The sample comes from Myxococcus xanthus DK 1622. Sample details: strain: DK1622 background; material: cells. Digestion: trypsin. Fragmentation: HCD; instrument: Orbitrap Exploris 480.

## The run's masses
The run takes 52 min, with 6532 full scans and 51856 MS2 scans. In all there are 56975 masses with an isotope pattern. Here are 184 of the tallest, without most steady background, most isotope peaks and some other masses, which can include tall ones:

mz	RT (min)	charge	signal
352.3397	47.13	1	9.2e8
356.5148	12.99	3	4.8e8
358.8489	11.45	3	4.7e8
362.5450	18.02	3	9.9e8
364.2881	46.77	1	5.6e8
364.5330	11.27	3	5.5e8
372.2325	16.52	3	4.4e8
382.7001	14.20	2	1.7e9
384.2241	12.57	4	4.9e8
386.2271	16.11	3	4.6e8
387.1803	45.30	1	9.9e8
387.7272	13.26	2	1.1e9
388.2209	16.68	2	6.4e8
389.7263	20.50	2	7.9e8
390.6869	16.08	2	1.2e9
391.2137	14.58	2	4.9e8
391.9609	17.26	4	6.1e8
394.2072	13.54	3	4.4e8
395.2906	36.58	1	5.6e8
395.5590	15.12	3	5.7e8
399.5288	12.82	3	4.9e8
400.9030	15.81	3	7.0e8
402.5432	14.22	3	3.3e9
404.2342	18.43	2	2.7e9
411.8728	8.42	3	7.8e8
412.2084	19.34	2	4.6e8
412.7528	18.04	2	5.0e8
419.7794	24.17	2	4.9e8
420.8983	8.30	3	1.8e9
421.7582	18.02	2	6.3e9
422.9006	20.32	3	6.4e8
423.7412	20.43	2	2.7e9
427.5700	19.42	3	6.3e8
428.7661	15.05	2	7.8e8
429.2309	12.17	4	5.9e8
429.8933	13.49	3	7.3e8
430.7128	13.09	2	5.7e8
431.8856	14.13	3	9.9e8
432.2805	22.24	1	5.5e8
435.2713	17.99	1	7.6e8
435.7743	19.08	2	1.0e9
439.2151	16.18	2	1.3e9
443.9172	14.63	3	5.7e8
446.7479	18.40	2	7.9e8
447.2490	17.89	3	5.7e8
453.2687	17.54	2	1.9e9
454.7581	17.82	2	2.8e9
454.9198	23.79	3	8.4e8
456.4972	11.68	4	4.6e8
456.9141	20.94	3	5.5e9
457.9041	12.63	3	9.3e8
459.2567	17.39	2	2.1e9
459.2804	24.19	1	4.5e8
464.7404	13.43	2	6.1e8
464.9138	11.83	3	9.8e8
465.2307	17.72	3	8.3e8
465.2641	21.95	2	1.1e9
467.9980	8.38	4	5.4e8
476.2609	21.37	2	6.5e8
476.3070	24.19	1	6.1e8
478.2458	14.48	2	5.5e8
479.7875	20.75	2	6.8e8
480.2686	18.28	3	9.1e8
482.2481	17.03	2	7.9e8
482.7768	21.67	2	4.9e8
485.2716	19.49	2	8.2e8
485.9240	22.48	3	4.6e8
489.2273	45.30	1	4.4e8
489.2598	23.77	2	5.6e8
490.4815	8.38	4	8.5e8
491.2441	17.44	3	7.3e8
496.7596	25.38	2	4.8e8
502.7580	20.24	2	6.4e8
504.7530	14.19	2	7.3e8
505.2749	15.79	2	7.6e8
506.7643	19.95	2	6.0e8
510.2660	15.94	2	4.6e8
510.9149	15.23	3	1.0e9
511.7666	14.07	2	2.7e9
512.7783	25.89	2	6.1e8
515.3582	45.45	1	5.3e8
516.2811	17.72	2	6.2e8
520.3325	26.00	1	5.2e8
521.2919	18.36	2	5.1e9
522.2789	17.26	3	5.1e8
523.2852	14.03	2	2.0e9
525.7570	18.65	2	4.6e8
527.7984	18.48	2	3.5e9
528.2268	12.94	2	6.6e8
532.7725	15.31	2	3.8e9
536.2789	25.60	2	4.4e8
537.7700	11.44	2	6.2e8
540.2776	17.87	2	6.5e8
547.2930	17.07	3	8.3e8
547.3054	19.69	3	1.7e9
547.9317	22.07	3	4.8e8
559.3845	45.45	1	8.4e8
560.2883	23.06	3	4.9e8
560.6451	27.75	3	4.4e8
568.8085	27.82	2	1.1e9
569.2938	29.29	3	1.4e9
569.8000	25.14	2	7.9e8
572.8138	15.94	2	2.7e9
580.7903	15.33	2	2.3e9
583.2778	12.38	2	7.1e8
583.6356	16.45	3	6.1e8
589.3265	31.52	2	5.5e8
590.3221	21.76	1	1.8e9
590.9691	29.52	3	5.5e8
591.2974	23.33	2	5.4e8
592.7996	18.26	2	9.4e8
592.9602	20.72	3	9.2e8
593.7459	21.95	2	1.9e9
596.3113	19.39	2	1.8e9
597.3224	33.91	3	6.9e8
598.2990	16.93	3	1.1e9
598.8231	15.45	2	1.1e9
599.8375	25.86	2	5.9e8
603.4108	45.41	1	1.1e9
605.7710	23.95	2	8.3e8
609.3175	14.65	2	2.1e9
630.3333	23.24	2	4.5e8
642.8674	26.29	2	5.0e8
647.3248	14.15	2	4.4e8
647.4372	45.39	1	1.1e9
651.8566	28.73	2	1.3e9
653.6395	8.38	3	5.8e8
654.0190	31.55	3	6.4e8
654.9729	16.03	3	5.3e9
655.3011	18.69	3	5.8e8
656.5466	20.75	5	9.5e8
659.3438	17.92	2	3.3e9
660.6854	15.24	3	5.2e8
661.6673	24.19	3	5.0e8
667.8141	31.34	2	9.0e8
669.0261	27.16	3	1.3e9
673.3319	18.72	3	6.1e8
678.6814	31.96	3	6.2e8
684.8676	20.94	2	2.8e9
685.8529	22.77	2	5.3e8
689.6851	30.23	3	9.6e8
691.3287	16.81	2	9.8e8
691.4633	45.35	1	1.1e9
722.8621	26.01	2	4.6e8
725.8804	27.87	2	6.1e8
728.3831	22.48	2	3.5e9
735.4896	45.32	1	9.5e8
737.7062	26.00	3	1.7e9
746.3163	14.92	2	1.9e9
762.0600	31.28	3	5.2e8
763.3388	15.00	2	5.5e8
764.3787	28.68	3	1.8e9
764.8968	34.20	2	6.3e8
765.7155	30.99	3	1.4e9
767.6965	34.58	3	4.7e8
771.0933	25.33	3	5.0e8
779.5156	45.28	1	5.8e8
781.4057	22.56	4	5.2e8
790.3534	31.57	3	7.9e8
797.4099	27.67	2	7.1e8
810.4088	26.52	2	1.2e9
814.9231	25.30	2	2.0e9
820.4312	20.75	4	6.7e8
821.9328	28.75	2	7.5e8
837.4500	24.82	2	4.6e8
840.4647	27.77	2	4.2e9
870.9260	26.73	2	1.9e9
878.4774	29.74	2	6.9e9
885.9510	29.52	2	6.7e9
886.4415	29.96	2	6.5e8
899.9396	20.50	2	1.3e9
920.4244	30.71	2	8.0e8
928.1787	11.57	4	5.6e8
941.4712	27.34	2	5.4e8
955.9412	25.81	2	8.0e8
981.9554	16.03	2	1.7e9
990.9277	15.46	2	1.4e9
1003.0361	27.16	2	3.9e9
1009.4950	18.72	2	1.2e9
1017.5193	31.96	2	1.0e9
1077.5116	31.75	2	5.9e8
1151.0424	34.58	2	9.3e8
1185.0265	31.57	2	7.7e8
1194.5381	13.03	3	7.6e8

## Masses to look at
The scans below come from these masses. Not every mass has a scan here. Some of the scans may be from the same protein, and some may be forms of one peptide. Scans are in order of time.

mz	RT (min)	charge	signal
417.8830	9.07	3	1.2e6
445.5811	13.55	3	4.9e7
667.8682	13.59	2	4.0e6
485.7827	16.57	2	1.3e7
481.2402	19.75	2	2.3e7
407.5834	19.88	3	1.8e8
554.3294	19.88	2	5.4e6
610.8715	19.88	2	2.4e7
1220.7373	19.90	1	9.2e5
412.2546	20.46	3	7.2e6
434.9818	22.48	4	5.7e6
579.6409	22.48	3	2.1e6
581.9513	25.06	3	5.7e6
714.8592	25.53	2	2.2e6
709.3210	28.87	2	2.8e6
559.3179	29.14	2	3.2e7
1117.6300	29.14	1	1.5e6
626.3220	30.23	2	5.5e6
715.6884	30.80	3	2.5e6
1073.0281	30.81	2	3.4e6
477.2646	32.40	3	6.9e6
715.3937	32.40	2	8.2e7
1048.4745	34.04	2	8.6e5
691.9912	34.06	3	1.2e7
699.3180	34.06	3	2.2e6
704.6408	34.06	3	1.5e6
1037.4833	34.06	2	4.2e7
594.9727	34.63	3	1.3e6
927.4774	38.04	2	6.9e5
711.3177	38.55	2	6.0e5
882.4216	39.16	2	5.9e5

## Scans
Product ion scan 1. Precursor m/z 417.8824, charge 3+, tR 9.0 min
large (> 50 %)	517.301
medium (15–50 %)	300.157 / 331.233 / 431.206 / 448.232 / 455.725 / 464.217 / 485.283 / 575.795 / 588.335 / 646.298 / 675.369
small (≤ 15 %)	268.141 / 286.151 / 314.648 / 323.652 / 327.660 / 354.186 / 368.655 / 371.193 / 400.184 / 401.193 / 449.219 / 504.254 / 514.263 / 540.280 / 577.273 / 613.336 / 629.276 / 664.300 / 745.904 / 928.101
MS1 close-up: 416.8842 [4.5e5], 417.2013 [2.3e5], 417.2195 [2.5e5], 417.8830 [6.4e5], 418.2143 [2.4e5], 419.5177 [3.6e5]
Candidates: {"ERYQSAGELAK": "99%"}
From: a variant or close relative of non-specific serine/threonine protein kinase (MXAN_4841, Q1D2X1)
Peak assignments: 331.23 y3 +LAK, 517.30 y5 +GE, 588.34 y6 +A, 675.37 y7 +S, 286.15 b2 +ER, 449.22 b3 +Y, 577.27 b4 +Q, 664.30 b5 +S, 268.14 b2-H2O, 431.21 b3-H2O, 646.30 b5-H2O, 323.65 b5-H2O²⁺, 300.16 internal GEL, 371.19 internal AGEL, 448.23 internal RYQ

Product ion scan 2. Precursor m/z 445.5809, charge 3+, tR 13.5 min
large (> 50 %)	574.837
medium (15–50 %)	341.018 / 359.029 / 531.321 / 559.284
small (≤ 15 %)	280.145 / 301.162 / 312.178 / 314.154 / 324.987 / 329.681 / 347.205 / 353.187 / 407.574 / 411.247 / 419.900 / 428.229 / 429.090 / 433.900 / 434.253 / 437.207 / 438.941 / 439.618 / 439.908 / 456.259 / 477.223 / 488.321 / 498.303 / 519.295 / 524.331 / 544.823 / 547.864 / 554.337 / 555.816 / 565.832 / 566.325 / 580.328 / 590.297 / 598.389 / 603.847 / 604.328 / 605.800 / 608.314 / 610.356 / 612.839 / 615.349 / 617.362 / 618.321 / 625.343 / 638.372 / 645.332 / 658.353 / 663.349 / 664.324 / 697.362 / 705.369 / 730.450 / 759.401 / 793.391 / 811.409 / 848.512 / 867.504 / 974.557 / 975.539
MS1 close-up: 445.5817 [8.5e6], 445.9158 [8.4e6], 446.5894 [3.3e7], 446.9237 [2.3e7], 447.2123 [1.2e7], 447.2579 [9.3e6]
Candidates: {"DASGRPLNIVHR": "99%"}
From: non-specific serine/threonine protein kinase (MXAN_4841, Q1D2X1)
Peak assignments: 312.18 y2 +HR, 411.25 y3 +V, 524.33 y4 +I, 638.37 y5 +N, 848.51 y7 +PL, 531.32 y9²⁺ +GR, 574.84 y10²⁺ +S, 610.36 y11²⁺ +A, 697.36 b7, 811.41 b8 +N, 565.83 y10-H2O²⁺, 566.33 y10-NH3²⁺, 793.39 b8-H2O, 439.91 precursor-NH3³⁺, 301.16 internal SGR
Likely interfering peptide: MTVPDTAR/2 at m/z 445.72, with 347.21 y3, 559.28 y5, 658.35 y6, 759.40 y7

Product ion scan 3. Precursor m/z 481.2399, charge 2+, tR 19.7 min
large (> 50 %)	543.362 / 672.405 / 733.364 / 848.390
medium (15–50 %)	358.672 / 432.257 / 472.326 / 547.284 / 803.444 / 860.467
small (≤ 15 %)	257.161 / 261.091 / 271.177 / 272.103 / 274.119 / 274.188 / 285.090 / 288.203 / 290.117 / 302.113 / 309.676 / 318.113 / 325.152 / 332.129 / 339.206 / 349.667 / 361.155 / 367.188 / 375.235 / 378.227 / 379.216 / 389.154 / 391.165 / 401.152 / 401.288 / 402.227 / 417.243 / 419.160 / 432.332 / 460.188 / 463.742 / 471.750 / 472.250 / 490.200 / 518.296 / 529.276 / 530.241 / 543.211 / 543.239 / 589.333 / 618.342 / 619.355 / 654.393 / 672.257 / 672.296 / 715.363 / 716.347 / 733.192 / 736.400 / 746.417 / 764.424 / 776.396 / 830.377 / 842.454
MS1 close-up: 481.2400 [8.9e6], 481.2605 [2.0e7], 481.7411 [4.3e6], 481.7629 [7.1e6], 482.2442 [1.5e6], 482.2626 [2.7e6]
Candidates: {"IDWDGTVR": "99%"}
From: non-specific serine/threonine protein kinase (MXAN_4841, Q1D2X1)
Peak assignments: 274.19 y2 +VR, 375.24 y3 +T, 432.26 y4 +G, 547.28 y5 +D, 733.36 y6 +W, 367.19 y6²⁺, 848.39 y7 +D, 257.16 y2-NH3, 529.28 y5-H2O, 358.67 y6-NH3²⁺, 830.38 y7-H2O

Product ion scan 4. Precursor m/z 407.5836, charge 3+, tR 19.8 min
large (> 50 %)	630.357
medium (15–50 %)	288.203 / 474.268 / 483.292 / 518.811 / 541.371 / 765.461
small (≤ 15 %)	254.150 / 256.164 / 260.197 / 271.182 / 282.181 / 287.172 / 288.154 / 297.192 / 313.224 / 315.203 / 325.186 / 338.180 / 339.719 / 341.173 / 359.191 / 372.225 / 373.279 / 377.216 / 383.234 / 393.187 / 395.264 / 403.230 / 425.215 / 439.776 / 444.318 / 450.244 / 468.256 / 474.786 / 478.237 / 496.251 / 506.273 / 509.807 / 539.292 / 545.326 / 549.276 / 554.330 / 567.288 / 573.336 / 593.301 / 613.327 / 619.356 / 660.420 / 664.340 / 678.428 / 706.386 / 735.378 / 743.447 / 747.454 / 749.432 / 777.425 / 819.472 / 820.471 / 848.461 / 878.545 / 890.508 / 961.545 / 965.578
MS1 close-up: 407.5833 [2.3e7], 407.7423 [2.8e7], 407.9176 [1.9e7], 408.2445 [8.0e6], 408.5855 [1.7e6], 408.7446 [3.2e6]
Candidates: {"LAASLSHPAILK": "99%"}
From: non-specific serine/threonine protein kinase (MXAN_4841, Q1D2X1)
Peak assignments: 260.20 y2 +LK, 373.28 y3 +I, 444.32 y4 +A, 541.37 y5 +P, 678.43 y6 +H, 339.72 y6²⁺, 765.46 y7 +S, 383.23 y7²⁺, 878.55 y8 +L, 439.78 y8²⁺, 965.58 y9 +S, 483.29 y9²⁺, 518.81 y10²⁺ +A, 554.33 y11²⁺ +A, 256.16 b3 +LAA, 777.43 b8, 848.46 b9 +A, 961.55 b10 +I, 747.45 y7-H2O, 509.81 y10-H2O²⁺, 545.33 y11-H2O²⁺, 325.19 b4-H2O, 749.43 a8, 820.47 a9, 282.18 internal PAI, 288.15 internal SLS, 338.18 internal LSH, 359.19 internal ASLS, 393.19 internal SHPA, 395.26 internal PAIL, 425.22 internal SLSH

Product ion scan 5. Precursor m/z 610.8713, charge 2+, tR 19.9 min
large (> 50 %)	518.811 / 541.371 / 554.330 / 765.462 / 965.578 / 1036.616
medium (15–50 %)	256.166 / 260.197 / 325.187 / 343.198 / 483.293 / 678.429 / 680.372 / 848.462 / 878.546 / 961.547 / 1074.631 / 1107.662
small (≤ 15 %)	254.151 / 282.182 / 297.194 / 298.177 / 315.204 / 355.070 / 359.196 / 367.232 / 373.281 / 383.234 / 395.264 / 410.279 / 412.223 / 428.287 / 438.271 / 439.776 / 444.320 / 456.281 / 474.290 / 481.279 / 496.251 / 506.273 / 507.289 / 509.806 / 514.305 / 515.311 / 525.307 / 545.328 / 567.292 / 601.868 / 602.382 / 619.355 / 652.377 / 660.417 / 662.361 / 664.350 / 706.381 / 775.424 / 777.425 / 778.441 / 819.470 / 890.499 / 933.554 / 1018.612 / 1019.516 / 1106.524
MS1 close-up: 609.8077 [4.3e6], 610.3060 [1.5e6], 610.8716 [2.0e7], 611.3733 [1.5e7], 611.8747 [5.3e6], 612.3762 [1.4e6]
Same neutral mass as scan 4, at another charge and at about the same time. The peaks in common include that scan's y7, y7²⁺, y8, y8²⁺, y9, y9²⁺, y10²⁺ and y11²⁺.
Candidates: {"LAASLSHPAILK": "99%"}
From: non-specific serine/threonine protein kinase (MXAN_4841, Q1D2X1)
Peak assignments: 260.20 y2 +LK, 373.28 y3 +I, 444.32 y4 +A, 541.37 y5 +P, 678.43 y6 +H, 765.46 y7 +S, 383.23 y7²⁺, 878.55 y8 +L, 439.78 y8²⁺, 965.58 y9 +S, 483.29 y9²⁺, 1036.62 y10 +A, 518.81 y10²⁺, 1107.66 y11 +A, 554.33 y11²⁺, 256.17 b3 +LAA, 343.20 b4 +S, 456.28 b5 +L, 680.37 b7 +SH, 777.43 b8 +P, 848.46 b9 +A, 961.55 b10 +I, 481.28 b10²⁺, 1074.63 b11 +L, 474.29 y9-H2O²⁺, 1018.61 y10-H2O, 509.81 y10-H2O²⁺, 545.33 y11-H2O²⁺, 325.19 b4-H2O, 438.27 b5-H2O, 525.31 b6-H2O, 662.36 b7-H2O, 315.20 a4, 428.29 a5, 652.38 a7, 933.55 a10, 601.87 precursor-H2O²⁺, 282.18 internal PAI, 395.26 internal PAIL

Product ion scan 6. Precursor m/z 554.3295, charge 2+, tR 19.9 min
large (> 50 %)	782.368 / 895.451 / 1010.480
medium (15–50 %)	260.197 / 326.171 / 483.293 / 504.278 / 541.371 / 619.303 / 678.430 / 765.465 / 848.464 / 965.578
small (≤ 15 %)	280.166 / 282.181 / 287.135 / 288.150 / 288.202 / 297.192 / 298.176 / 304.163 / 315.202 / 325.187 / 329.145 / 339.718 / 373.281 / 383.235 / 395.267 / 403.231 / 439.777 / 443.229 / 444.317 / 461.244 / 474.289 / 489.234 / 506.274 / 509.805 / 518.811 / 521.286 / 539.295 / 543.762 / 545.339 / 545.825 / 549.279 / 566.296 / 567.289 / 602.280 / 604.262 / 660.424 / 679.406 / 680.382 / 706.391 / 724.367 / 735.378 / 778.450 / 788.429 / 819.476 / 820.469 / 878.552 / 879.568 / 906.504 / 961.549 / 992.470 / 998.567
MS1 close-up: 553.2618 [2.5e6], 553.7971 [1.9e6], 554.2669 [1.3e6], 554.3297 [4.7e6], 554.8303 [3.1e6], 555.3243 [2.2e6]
Compared with scan 5, this peptide measures about 113.08 Da lighter. The two peak together, so the shorter may have broken off the longer in the ion source. The peaks in common include that scan's y6, y7, y7²⁺, y8, y8²⁺, y9, y9²⁺ and y10²⁺. Moved by the same mass: scan 5's b7 to 567.29 (b6 here), b9 to 735.38 (b8 here), b10 to 848.46 (b9 here), b11 to 961.55 (b10 here).
Candidates: {"AASLSHPAILK": "99%"}
From: non-specific serine/threonine protein kinase (MXAN_4841, Q1D2X1)
Peak assignments: 260.20 y2 +LK, 373.28 y3 +I, 444.32 y4 +A, 541.37 y5 +P, 678.43 y6 +H, 339.72 y6²⁺, 765.47 y7 +S, 383.24 y7²⁺, 878.55 y8 +L, 439.78 y8²⁺, 965.58 y9 +S, 483.29 y9²⁺, 518.81 y10²⁺ +A, 567.29 b6, 735.38 b8 +PA, 848.46 b9 +I, 961.55 b10 +L, 474.29 y9-H2O²⁺, 509.81 y10-H2O²⁺, 325.19 b4-H2O, 549.28 b6-H2O, 539.30 a6, 820.47 a9, 282.18 internal PAI, 395.27 internal PAIL

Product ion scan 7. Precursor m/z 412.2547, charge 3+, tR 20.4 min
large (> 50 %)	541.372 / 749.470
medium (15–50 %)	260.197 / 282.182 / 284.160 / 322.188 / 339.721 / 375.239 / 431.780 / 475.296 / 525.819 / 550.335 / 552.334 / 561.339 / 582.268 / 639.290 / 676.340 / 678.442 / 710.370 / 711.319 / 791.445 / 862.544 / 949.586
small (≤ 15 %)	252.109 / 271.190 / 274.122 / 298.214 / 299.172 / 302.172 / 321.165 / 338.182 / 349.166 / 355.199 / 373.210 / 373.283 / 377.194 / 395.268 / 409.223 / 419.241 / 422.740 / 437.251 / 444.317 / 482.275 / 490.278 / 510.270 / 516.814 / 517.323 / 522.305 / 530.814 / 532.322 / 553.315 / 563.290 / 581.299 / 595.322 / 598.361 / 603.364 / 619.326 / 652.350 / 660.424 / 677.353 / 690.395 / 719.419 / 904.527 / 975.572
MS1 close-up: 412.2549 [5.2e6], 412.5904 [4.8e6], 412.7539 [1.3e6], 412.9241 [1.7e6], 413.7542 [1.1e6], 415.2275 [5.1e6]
Candidates: {"LATSLAHPAILK": "99%"}
From: a variant or close relative of non-specific serine/threonine protein kinase (MXAN_4841, Q1D2X1)
Peak assignments: 260.20 y2 +LK, 373.28 y3 +I, 444.32 y4 +A, 541.37 y5 +P, 271.19 y5²⁺, 339.72 y6²⁺ +H, 749.47 y7 +A, 375.24 y7²⁺, 862.54 y8 +L, 431.78 y8²⁺, 949.59 y9 +S, 475.30 y9²⁺, 525.82 y10²⁺ +T, 561.34 y11²⁺ +A, 373.21 b4, 791.45 b8, 975.57 b10 +AI, 516.81 y10-H2O²⁺, 552.33 y11-H2O²⁺, 355.20 b4-H2O, 422.74 b9-H2O²⁺, 282.18 internal PAI, 284.16 internal TSL-H2O, 298.21 internal AIL, 302.17 internal TSL, 322.19 internal LAH, 377.19 internal AHPA, 395.27 internal PAIL, 409.22 internal SLAH, 419.24 internal LAHP

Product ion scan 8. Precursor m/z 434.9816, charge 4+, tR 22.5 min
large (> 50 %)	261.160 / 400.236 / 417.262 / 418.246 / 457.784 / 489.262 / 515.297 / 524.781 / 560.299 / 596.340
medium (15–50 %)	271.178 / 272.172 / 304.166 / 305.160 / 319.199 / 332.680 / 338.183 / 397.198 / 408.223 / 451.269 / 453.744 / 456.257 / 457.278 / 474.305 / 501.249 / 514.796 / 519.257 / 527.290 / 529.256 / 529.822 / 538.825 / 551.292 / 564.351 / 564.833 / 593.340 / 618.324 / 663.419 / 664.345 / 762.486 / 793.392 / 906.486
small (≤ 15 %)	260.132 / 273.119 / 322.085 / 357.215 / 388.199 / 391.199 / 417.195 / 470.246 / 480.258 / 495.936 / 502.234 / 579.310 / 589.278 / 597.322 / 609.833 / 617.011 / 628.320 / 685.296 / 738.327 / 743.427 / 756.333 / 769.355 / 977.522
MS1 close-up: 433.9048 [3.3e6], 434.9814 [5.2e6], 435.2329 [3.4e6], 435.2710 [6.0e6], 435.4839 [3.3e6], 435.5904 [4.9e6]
Candidates: {"FVGSQVAAALEHAHTAK": "99%"}
From: non-specific serine/threonine protein kinase (MXAN_4841, Q1D2X1)
Peak assignments: 319.20 y3 +TAK, 456.26 y4 +H, 527.29 y5 +A, 664.35 y6 +H, 332.68 y6²⁺, 793.39 y7 +E, 397.20 y7²⁺, 906.49 y8 +L, 453.74 y8²⁺, 977.52 y9 +A, 489.26 y9²⁺, 524.78 y10²⁺ +A, 560.30 y11²⁺ +A, 609.83 y12²⁺ +V, 304.17 b3 +FVG, 391.20 b4 +S, 519.26 b5 +Q, 618.32 b6 +V, 388.20 y7-H2O²⁺, 480.26 y9-H2O²⁺, 551.29 y11-H2O²⁺, 501.25 b5-H2O, 502.23 b5-NH3, 273.12 internal GSQ

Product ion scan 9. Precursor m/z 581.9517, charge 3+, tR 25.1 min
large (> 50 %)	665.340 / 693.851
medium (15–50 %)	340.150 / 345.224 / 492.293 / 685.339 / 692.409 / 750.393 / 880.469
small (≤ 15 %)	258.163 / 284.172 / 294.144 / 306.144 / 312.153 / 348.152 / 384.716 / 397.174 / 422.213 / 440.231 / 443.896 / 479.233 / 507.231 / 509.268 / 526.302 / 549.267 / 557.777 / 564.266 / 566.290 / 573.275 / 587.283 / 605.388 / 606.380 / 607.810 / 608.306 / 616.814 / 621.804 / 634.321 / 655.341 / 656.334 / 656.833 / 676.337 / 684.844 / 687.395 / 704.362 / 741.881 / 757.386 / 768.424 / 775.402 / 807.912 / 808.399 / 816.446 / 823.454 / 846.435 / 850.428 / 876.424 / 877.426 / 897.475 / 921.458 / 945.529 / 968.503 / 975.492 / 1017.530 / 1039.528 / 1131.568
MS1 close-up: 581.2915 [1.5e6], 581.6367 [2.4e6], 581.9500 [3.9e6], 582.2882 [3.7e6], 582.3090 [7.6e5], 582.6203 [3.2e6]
Candidates: {"EDLGPTNHGMSLFVAR": "99%"}
From: non-specific serine/threonine protein kinase (MXAN_4841, Q1D2X1)
Peak assignments: 345.22 y3 +VAR, 492.29 y4 +F, 692.41 y6 +SL, 823.45 y7 +M, 880.47 y8 +G, 1017.53 y9 +H, 509.27 y9²⁺, 1131.57 y10 +N, 566.29 y10²⁺, 616.81 y11²⁺ +T, 665.34 y12²⁺ +P, 693.85 y13²⁺ +G, 750.39 y14²⁺ +L, 807.91 y15²⁺ +D, 557.78 y10-NH3²⁺, 607.81 y11-H2O²⁺, 608.31 y11-NH3²⁺, 656.33 y12-H2O²⁺, 656.83 y12-NH3²⁺, 684.84 y13-H2O²⁺, 685.34 y13-NH3²⁺, 741.88 y14-NH3²⁺, 340.15 b3-H2O, 397.17 b4-H2O, 479.23 internal MSLF, 507.23 internal PTNHG

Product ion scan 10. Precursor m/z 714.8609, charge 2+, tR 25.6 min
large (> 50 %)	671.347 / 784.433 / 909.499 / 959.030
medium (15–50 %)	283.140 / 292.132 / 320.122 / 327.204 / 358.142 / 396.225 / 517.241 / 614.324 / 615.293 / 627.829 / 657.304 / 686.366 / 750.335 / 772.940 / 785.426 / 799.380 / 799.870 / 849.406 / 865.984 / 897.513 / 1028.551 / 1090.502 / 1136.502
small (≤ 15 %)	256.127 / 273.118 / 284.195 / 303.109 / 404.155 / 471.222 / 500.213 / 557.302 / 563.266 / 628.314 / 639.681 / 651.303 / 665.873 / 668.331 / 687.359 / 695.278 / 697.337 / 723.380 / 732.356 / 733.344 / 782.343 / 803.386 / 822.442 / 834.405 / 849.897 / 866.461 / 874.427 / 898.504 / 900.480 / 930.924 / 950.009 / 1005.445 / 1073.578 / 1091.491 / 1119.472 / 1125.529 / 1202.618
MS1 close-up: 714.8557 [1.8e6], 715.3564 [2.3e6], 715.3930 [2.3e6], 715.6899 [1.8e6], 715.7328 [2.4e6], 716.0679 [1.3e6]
Candidates: {"SSPEMLLGGPVDAR": "99%"}
From: non-specific serine/threonine protein kinase (MXAN_4841, Q1D2X1)
Peak assignments: 557.30 y5, 614.32 y6 +G, 671.35 y7 +G, 784.43 y8 +L, 897.51 y9 +L, 1028.55 y10 +M, 627.83 y12²⁺ +PE

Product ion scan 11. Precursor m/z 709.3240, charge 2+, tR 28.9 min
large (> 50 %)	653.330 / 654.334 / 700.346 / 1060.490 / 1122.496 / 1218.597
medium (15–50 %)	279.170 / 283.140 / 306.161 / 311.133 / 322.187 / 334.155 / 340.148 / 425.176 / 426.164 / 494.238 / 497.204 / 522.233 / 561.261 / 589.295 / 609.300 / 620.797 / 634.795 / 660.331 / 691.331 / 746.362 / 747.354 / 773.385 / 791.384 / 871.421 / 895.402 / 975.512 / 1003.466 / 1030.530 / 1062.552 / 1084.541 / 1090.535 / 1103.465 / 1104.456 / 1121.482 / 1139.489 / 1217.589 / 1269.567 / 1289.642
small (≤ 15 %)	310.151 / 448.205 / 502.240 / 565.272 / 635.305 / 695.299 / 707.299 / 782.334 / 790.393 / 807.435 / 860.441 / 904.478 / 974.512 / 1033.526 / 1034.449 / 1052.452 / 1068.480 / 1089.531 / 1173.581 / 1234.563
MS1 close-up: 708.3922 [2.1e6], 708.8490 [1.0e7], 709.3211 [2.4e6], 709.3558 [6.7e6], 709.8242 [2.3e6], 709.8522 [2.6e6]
Candidates: {"EDLGPTNHGMSLF": "99%"}
From: non-specific serine/threonine protein kinase (MXAN_4841, Q1D2X1)
Peak assignments: 279.17 y2 +LF, 691.33 y6, 1003.47 y9 +PTN, 502.24 y9²⁺, 1060.49 y10 +G, 1173.58 y11 +L, 1052.45 b10, 1139.49 b11 +S, 522.23 y10-NH3²⁺, 340.15 b3-H2O, 1034.45 b10-H2O, 1121.48 b11-H2O, 1234.56 b12-H2O

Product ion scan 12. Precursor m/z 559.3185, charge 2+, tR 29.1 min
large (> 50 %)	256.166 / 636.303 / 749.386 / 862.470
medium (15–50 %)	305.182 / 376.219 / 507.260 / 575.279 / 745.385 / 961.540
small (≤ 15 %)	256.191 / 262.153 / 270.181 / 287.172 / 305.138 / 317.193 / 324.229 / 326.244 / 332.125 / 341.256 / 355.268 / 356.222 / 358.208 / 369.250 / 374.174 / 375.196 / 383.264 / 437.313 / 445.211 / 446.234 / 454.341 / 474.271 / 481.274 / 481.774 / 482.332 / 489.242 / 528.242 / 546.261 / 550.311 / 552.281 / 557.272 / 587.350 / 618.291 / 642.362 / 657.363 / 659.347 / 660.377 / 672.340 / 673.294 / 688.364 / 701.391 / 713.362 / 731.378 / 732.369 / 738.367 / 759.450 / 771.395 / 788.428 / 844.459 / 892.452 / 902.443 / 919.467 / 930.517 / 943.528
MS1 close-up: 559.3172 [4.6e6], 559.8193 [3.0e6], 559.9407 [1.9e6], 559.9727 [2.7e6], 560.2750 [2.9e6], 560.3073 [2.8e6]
Candidates: {"GVVLLEMATGK": "99%"}
From: non-specific serine/threonine protein kinase (MXAN_4841, Q1D2X1)
Peak assignments: 305.18 y3 +TGK, 376.22 y4 +A, 507.26 y5 +M, 636.30 y6 +E, 749.39 y7 +L, 375.20 y7²⁺, 862.47 y8 +L, 961.54 y9 +V, 481.27 y9²⁺, 256.17 b3 +GVV, 369.25 b4 +L, 482.33 b5 +L, 287.17 y3-H2O, 358.21 y4-H2O, 618.29 y6-H2O, 731.38 y7-H2O, 844.46 y8-H2O, 943.53 y9-H2O, 341.26 a4, 454.34 a5, 550.31 precursor-H2O²⁺, 326.24 internal VLL, 332.13 internal EMA, 374.17 internal LEM, 445.21 internal LEMA, 481.77 y9²⁺ 13C

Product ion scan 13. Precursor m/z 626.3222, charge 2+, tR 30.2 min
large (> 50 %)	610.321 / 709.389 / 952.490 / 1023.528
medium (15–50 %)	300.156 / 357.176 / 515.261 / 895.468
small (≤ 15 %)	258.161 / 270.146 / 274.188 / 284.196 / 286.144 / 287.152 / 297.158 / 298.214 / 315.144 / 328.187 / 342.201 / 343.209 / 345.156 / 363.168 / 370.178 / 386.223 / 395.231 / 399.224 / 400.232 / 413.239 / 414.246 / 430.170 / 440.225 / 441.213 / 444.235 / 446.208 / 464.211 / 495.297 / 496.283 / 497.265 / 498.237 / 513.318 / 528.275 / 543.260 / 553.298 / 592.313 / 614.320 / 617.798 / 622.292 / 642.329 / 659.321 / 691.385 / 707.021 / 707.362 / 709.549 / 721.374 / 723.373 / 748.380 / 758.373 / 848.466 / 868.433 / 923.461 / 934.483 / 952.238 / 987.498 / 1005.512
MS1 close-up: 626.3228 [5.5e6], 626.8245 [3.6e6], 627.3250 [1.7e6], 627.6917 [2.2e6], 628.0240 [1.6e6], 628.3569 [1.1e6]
Candidates: {"DLAGWVGGTFTK": "99%"}
From: a variant or close relative of non-specific serine/threonine protein kinase (MXAN_4841, Q1D2X1)
Peak assignments: 395.23 y3 +FTK, 496.28 y4 +T, 553.30 y5 +G, 610.32 y6 +G, 709.39 y7 +V, 895.47 y8 +W, 952.49 y9 +G, 1023.53 y10 +A, 300.16 b3 +DLA, 357.18 b4 +G, 543.26 b5 +W, 642.33 b6 +V, 592.31 y6-H2O, 691.39 y7-H2O, 934.48 y9-H2O, 1005.51 y10-H2O, 515.26 a5, 315.14 internal AGW, 363.17 internal GGTF

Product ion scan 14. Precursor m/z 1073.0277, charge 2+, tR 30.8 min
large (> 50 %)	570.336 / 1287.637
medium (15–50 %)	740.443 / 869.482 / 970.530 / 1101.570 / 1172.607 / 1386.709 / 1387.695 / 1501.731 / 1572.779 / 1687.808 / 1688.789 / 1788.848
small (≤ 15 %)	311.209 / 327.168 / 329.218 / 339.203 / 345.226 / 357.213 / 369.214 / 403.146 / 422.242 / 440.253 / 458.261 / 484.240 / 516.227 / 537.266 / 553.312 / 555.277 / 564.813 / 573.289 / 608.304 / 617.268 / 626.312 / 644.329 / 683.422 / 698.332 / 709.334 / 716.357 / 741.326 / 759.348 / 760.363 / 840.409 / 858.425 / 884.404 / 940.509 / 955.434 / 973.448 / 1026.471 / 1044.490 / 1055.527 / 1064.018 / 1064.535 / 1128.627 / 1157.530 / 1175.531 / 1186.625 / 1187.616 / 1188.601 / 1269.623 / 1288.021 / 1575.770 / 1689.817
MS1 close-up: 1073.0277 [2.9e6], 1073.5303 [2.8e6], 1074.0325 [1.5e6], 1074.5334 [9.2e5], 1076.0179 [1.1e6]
Candidates: {"AATLTDADVDAMTEGLPQGLR": "99%"}
From: a variant or close relative of non-specific serine/threonine protein kinase (MXAN_4841, Q1D2X1)
Peak assignments: 345.23 y3 +GLR, 570.34 y5 +PQ, 683.42 y6 +L, 740.44 y7 +G, 869.48 y8 +E, 970.53 y9 +T, 1101.57 y10 +M, 1172.61 y11 +A, 1287.64 y12 +D, 1386.71 y13 +V, 1501.73 y14 +D, 1572.78 y15 +A, 1687.81 y16 +D, 1788.85 y17 +T, 357.21 b4, 458.26 b5 +T, 573.29 b6 +D, 644.33 b7 +A, 759.35 b8 +D, 858.43 b9 +V, 973.45 b10 +D, 1044.49 b11 +A, 1175.53 b12 +M, 553.31 y5-NH3, 1269.62 y12-H2O, 339.20 b4-H2O, 440.25 b5-H2O, 555.28 b6-H2O, 626.31 b7-H2O, 840.41 b9-H2O, 955.43 b10-H2O, 1026.47 b11-H2O, 1157.53 b12-H2O, 329.22 a4, 1064.02 precursor-H2O²⁺, 403.15 internal TDAD

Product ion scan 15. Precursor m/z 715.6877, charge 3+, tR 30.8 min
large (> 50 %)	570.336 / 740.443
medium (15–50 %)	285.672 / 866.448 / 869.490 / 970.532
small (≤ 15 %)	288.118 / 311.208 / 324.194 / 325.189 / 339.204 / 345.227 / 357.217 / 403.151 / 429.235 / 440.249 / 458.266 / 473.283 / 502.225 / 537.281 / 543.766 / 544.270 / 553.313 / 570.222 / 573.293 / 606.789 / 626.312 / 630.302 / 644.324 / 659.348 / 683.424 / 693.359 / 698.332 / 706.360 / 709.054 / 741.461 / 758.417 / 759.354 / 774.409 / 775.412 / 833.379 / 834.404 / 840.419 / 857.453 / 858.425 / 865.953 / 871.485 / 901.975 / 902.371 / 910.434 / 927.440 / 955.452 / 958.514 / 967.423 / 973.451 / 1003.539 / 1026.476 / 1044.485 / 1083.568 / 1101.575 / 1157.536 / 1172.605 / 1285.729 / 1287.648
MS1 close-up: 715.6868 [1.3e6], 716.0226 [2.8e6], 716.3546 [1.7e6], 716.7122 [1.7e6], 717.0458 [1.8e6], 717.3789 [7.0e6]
Same neutral mass as scan 14, in a different charge state and at about the same time. The peaks in common include that scan's y5, y6, y7, y8, y9, y10, y11 and y12.
Candidates: {"AATLTDADVDAMTEGLPQGLR": "99%"}
From: a variant or close relative of non-specific serine/threonine protein kinase (MXAN_4841, Q1D2X1)
Peak assignments: 345.23 y3 +GLR, 473.28 y4 +Q, 570.34 y5 +P, 285.67 y5²⁺, 683.42 y6 +L, 740.44 y7 +G, 869.49 y8 +E, 970.53 y9 +T, 1101.58 y10 +M, 1172.61 y11 +A, 1287.65 y12 +D, 357.22 b4, 458.27 b5 +T, 573.29 b6 +D, 644.32 b7 +A, 759.35 b8 +D, 858.43 b9 +V, 973.45 b10 +D, 1044.49 b11 +A, 553.31 y5-NH3, 1083.57 y10-H2O, 339.20 b4-H2O, 440.25 b5-H2O, 626.31 b7-H2O, 840.42 b9-H2O, 955.45 b10-H2O, 1026.48 b11-H2O, 1157.54 b12-H2O, 288.12 internal TDA

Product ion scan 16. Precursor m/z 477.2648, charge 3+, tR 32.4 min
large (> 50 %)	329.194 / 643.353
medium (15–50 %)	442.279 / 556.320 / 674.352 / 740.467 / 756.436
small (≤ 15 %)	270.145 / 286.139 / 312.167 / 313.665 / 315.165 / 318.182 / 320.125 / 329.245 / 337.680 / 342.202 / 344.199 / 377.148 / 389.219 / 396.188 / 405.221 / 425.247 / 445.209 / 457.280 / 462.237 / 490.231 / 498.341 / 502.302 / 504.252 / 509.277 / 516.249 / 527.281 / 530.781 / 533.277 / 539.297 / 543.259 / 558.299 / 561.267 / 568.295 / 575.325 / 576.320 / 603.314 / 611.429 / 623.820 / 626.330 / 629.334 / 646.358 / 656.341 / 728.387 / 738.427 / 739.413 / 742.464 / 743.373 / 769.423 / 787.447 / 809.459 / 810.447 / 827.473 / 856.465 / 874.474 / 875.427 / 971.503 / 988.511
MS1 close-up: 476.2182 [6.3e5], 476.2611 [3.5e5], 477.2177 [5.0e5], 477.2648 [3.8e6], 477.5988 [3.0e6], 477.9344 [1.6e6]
Candidates: {"LGDFGLALSNLPGR": "99%"}
From: non-specific serine/threonine protein kinase (MXAN_4841, Q1D2X1)
Peak assignments: 329.19 y3 +PGR, 442.28 y4 +L, 556.32 y5 +N, 643.35 y6 +S, 756.44 y7 +L, 827.47 y8 +A, 286.14 b3 +LGD, 490.23 b5 +FG, 603.31 b6 +L, 674.35 b7 +A, 874.47 b9 +LS, 988.51 b10 +N, 312.17 y3-NH3, 425.25 y4-NH3, 539.30 y5-NH3, 626.33 y6-NH3, 313.67 y6-NH3²⁺, 738.43 y7-H2O, 739.41 y7-NH3, 809.46 y8-H2O, 810.45 y8-NH3, 656.34 b7-H2O, 769.42 b8-H2O, 856.47 b9-H2O, 462.24 a5, 646.36 a7, 315.17 internal LSN, 318.18 internal FGL, 320.13 internal GDF, 377.15 internal GDFG, 389.22 internal FGLA

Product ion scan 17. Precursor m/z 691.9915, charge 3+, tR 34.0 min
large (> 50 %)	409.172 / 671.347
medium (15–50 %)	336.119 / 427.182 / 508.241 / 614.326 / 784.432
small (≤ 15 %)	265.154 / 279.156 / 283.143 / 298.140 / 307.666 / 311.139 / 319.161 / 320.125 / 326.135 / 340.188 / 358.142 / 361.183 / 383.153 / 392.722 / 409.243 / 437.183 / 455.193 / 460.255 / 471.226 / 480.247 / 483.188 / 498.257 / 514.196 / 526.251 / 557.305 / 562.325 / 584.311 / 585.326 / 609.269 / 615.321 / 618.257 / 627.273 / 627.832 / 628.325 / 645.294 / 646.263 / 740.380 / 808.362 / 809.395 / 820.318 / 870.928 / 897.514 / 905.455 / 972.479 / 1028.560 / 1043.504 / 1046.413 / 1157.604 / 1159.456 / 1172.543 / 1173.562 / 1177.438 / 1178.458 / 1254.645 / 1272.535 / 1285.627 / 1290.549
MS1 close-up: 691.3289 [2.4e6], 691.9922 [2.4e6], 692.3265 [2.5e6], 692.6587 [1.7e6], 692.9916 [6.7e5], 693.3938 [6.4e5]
Relative to scan 10, this peptide measures about 645.25 Da heavier. Shared peaks include scan 10's y5, y6, y7, y8, y9, y10 and y12²⁺.
Candidates: {"GDYFYSSPEMLLGGPVDAR": "99%"}
From: non-specific serine/threonine protein kinase (MXAN_4841, Q1D2X1)
Peak assignments: 361.18 y3 +DAR, 460.26 y4 +V, 557.31 y5 +P, 279.16 y5²⁺, 614.33 y6 +G, 307.67 y6²⁺, 671.35 y7 +G, 784.43 y8 +L, 392.72 y8²⁺, 897.51 y9 +L, 1028.56 y10 +M, 1157.60 y11 +E, 1254.65 y12 +P, 627.83 y12²⁺, 336.12 b3 +GDY, 483.19 b4 +F, 820.32 b7 +YSS, 1046.41 b9 +PE, 1177.44 b10 +M, 1290.55 b11 +L, 1159.46 b10-H2O, 1272.54 b11-H2O, 455.19 a4, 283.14 internal YF-CO, 311.14 internal YF, 358.14 internal PEM, 471.23 internal PEML, 584.31 internal PEMLL

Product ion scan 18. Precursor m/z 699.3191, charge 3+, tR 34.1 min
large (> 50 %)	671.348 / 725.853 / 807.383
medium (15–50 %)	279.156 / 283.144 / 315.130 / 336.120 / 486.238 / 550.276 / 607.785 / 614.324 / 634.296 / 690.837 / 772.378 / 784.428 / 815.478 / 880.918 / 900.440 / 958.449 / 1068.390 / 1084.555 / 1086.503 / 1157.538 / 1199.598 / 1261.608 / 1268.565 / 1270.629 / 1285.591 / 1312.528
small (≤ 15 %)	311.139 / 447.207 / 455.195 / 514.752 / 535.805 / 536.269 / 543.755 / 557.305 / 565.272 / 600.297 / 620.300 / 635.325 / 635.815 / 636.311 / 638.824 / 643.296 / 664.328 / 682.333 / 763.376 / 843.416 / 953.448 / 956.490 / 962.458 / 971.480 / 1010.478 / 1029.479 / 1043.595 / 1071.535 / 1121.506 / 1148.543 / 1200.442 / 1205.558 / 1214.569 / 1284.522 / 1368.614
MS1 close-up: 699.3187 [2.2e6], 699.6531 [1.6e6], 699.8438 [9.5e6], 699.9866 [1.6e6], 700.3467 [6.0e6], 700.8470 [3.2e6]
Relative to scan 17, the neutral mass is about 21.98 Da heavier. Shared peaks include scan 17's b3, y5, y5²⁺, y6, y7 and y8. Shifted by that mass, divided by the ion's charge: that scan's b9 to 1068.39, b11 to 1312.53, y12²⁺ to 638.82.
Candidates: {"GDYFYSSPEMLLGGPVDAR with a sodium ion in place of a proton (+21.982 Da); the site is not settled": "90%"}
From: non-specific serine/threonine protein kinase (MXAN_4841, Q1D2X1)
Peak assignments: 557.31 y5, 279.16 y5²⁺, 614.32 y6 +G, 671.35 y7 +G, 784.43 y8 +L, 638.82 y12²⁺, 682.33 y13²⁺ +S, 725.85 y14²⁺ +S, 807.38 y15²⁺ +Y, 880.92 y16²⁺ +F, 962.46 y17²⁺ +Y, 336.12 b3 +GDY, 1068.39 b9, 1312.53 b11 +ML, 953.45 y17-H2O²⁺, 1284.52 a11

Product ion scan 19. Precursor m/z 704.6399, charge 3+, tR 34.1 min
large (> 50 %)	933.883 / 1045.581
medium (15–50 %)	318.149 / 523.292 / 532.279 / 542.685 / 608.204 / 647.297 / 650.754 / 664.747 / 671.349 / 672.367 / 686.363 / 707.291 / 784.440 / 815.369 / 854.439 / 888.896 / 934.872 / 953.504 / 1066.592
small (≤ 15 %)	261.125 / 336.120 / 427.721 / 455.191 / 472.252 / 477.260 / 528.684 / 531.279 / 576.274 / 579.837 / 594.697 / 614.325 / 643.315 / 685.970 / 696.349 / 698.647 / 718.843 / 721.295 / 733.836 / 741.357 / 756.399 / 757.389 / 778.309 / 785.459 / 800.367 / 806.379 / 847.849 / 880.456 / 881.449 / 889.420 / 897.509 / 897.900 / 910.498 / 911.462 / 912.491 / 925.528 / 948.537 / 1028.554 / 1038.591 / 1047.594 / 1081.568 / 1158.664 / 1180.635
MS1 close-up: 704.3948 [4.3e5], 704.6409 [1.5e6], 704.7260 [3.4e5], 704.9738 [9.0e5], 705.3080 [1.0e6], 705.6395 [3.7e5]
Candidates: {"GDYFYSSPEMLLGGPVDAR plus a calcium ion in place of two protons (+37.947 Da), site not determined": "40%"}
From: non-specific serine/threonine protein kinase (MXAN_4841, Q1D2X1), if the peptide is right
Peak assignments: 614.33 y6, 671.35 y7 +G, 784.44 y8 +L, 897.51 y9 +L, 1028.55 y10 +M, 733.84 y14²⁺, 815.37 y15²⁺ +Y, 888.90 y16²⁺ +F, 336.12 b3 +GDY, 698.65 precursor-H2O³⁺

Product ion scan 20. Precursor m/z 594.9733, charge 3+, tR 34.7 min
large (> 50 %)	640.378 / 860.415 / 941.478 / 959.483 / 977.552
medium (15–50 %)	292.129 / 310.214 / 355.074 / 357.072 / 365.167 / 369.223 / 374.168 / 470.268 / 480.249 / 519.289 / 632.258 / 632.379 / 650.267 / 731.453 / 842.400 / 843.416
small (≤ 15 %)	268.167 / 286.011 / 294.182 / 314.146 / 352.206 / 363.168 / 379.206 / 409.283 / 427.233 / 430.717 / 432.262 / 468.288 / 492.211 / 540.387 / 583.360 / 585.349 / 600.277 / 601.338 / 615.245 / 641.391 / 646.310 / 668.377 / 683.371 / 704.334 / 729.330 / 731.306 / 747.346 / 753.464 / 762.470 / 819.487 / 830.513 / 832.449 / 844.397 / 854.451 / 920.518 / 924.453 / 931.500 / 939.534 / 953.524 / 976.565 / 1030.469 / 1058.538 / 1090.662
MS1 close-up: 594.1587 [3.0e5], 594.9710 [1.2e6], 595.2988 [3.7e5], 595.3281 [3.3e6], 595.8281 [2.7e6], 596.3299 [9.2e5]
Candidates: {"AAQAEEMLDALGLTPPR": "90%"}
From: a variant or close relative of non-specific serine/threonine protein kinase (MXAN_4841, Q1D2X1)
Peak assignments: 369.22 y3 +PPR, 470.27 y4 +T, 583.36 y5 +L, 640.38 y6 +G, 753.46 y7 +L, 939.53 y9 +DA, 731.31 b7, 844.40 b8 +L, 1030.47 b10 +DA

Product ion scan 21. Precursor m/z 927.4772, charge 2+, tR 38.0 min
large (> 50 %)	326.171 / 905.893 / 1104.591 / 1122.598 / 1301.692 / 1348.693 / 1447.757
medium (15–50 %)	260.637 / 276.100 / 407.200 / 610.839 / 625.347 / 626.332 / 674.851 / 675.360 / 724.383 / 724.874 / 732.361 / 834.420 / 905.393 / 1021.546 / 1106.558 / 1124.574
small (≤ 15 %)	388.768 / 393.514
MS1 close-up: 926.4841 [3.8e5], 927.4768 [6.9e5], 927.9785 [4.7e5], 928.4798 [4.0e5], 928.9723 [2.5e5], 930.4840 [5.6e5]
Candidates: {"NLLFHPDALTPEVMGSL": "45%", "NLLFHPDAITPEVMGSL": "45%"}
Leucine and isoleucine cannot be told apart here.
From: a variant or close relative of non-specific serine/threonine protein kinase (MXAN_4841, Q1D2X1)
Peak assignments for the first candidate: 407.20 y4, 732.36 y7 +PEV, 625.35 b5, 1021.55 b9, 1122.60 b10 +T, 1348.69 b12 +PE, 674.85 b12²⁺, 1447.76 b13 +V, 724.38 b13²⁺, 1104.59 b10-H2O, 276.10 internal MGS, 326.17 internal PEV

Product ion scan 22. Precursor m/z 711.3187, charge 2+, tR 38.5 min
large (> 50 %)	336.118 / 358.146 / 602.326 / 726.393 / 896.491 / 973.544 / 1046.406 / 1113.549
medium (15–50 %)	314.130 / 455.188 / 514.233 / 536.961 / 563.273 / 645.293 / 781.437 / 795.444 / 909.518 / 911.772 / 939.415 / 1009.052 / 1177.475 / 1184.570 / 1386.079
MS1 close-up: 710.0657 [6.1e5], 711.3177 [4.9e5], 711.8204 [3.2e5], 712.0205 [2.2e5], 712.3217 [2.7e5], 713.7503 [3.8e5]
Against scan 17, this peptide measures about 652.33 Da lighter. Recurring here: scan 17's b3 and b9. Shifted by that mass: that scan's y12 to 602.33 (y5 here).
Candidates: {"GDYFYSSPEMLL": "75%"}
From: non-specific serine/threonine protein kinase (MXAN_4841, Q1D2X1), if the peptide is right
Peak assignments: 602.33 y5, 336.12 b3 +GDY, 1046.41 b9

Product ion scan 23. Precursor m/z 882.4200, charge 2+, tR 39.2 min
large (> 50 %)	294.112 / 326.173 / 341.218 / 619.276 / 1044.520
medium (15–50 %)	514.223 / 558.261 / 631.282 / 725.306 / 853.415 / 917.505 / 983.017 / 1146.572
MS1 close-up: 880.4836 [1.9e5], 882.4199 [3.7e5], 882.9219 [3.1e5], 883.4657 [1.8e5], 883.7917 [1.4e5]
Candidates: {"NLLFC[+57.0215]PDAITPEVMGS": "90%"}
From: non-specific serine/threonine protein kinase (MXAN_4841, Q1D2X1)
Peak assignments: 294.11 y3 +MGS, 619.28 y6 +PEV, 341.22 b3 +NLL, 1044.52 b9, 631.28 b5-NH3, 326.17 internal PEV

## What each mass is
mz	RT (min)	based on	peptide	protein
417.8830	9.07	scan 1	ERYQSAGELAK	a variant or close relative of non-specific serine/threonine protein kinase (Q1D2X1)
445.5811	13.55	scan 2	DASGRPLNIVHR	non-specific serine/threonine protein kinase (Q1D2X1)
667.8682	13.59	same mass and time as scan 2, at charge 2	DASGRPLNIVHR	non-specific serine/threonine protein kinase (Q1D2X1)
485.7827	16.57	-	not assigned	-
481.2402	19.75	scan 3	IDWDGTVR	non-specific serine/threonine protein kinase (Q1D2X1)
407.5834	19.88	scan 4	LAASLSHPAILK	non-specific serine/threonine protein kinase (Q1D2X1)
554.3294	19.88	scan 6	AASLSHPAILK	non-specific serine/threonine protein kinase (Q1D2X1)
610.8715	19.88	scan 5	LAASLSHPAILK	non-specific serine/threonine protein kinase (Q1D2X1)
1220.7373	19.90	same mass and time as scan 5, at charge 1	LAASLSHPAILK	non-specific serine/threonine protein kinase (Q1D2X1)
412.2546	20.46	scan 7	LATSLAHPAILK	a variant or close relative of non-specific serine/threonine protein kinase (Q1D2X1)
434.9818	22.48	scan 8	FVGSQVAAALEHAHTAK	non-specific serine/threonine protein kinase (Q1D2X1)
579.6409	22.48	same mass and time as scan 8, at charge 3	FVGSQVAAALEHAHTAK	non-specific serine/threonine protein kinase (Q1D2X1)
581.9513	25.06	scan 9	EDLGPTNHGMSLFVAR	non-specific serine/threonine protein kinase (Q1D2X1)
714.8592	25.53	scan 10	SSPEMLLGGPVDAR	non-specific serine/threonine protein kinase (Q1D2X1)
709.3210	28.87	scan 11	EDLGPTNHGMSLF	non-specific serine/threonine protein kinase (Q1D2X1)
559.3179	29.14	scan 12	GVVLLEMATGK	non-specific serine/threonine protein kinase (Q1D2X1)
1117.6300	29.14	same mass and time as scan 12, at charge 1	GVVLLEMATGK	non-specific serine/threonine protein kinase (Q1D2X1)
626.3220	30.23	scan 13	DLAGWVGGTFTK	a variant or close relative of non-specific serine/threonine protein kinase (Q1D2X1)
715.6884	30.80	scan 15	AATLTDADVDAMTEGLPQGLR	a variant or close relative of non-specific serine/threonine protein kinase (Q1D2X1)
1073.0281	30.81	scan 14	AATLTDADVDAMTEGLPQGLR	a variant or close relative of non-specific serine/threonine protein kinase (Q1D2X1)
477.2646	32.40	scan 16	LGDFGLALSNLPGR	non-specific serine/threonine protein kinase (Q1D2X1)
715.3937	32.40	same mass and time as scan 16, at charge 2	LGDFGLALSNLPGR	non-specific serine/threonine protein kinase (Q1D2X1)
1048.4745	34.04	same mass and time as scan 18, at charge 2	GDYFYSSPEMLLGGPVDAR with a sodium ion in place of a proton (+21.982 Da); the site is not settled	non-specific serine/threonine protein kinase (Q1D2X1)
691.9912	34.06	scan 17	GDYFYSSPEMLLGGPVDAR	non-specific serine/threonine protein kinase (Q1D2X1)
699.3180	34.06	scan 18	GDYFYSSPEMLLGGPVDAR with a sodium ion in place of a proton (+21.982 Da) (unlocalised)	non-specific serine/threonine protein kinase (Q1D2X1)
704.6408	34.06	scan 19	GDYFYSSPEMLLGGPVDAR with a calcium ion in place of two protons (+37.947 Da) (unlocalised) (only a guess)	non-specific serine/threonine protein kinase (Q1D2X1), if the peptide is right
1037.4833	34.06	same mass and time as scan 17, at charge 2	GDYFYSSPEMLLGGPVDAR	non-specific serine/threonine protein kinase (Q1D2X1)
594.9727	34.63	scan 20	AAQAEEMLDALGLTPPR	a variant or close relative of non-specific serine/threonine protein kinase (Q1D2X1)
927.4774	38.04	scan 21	NLLFHPDALTPEVMGSL (I or L uncertain)	a variant or close relative of non-specific serine/threonine protein kinase (Q1D2X1)
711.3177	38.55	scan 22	GDYFYSSPEMLL (uncertain)	non-specific serine/threonine protein kinase (Q1D2X1), if the peptide is right
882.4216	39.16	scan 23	NLLFC[+57.0215]PDAITPEVMGS	non-specific serine/threonine protein kinase (Q1D2X1)

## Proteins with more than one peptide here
- Scans 1, 2, 3, 4, 5, 6, 7, 8, 9, 10, 11, 12, 13, 14, 15, 16, 17, 18, 20, 21 and 23: 18 peptides of non-specific serine/threonine protein kinase (MXAN_4841, Q1D2X1) or of its close relatives. Scans 19 and 22 may belong here too.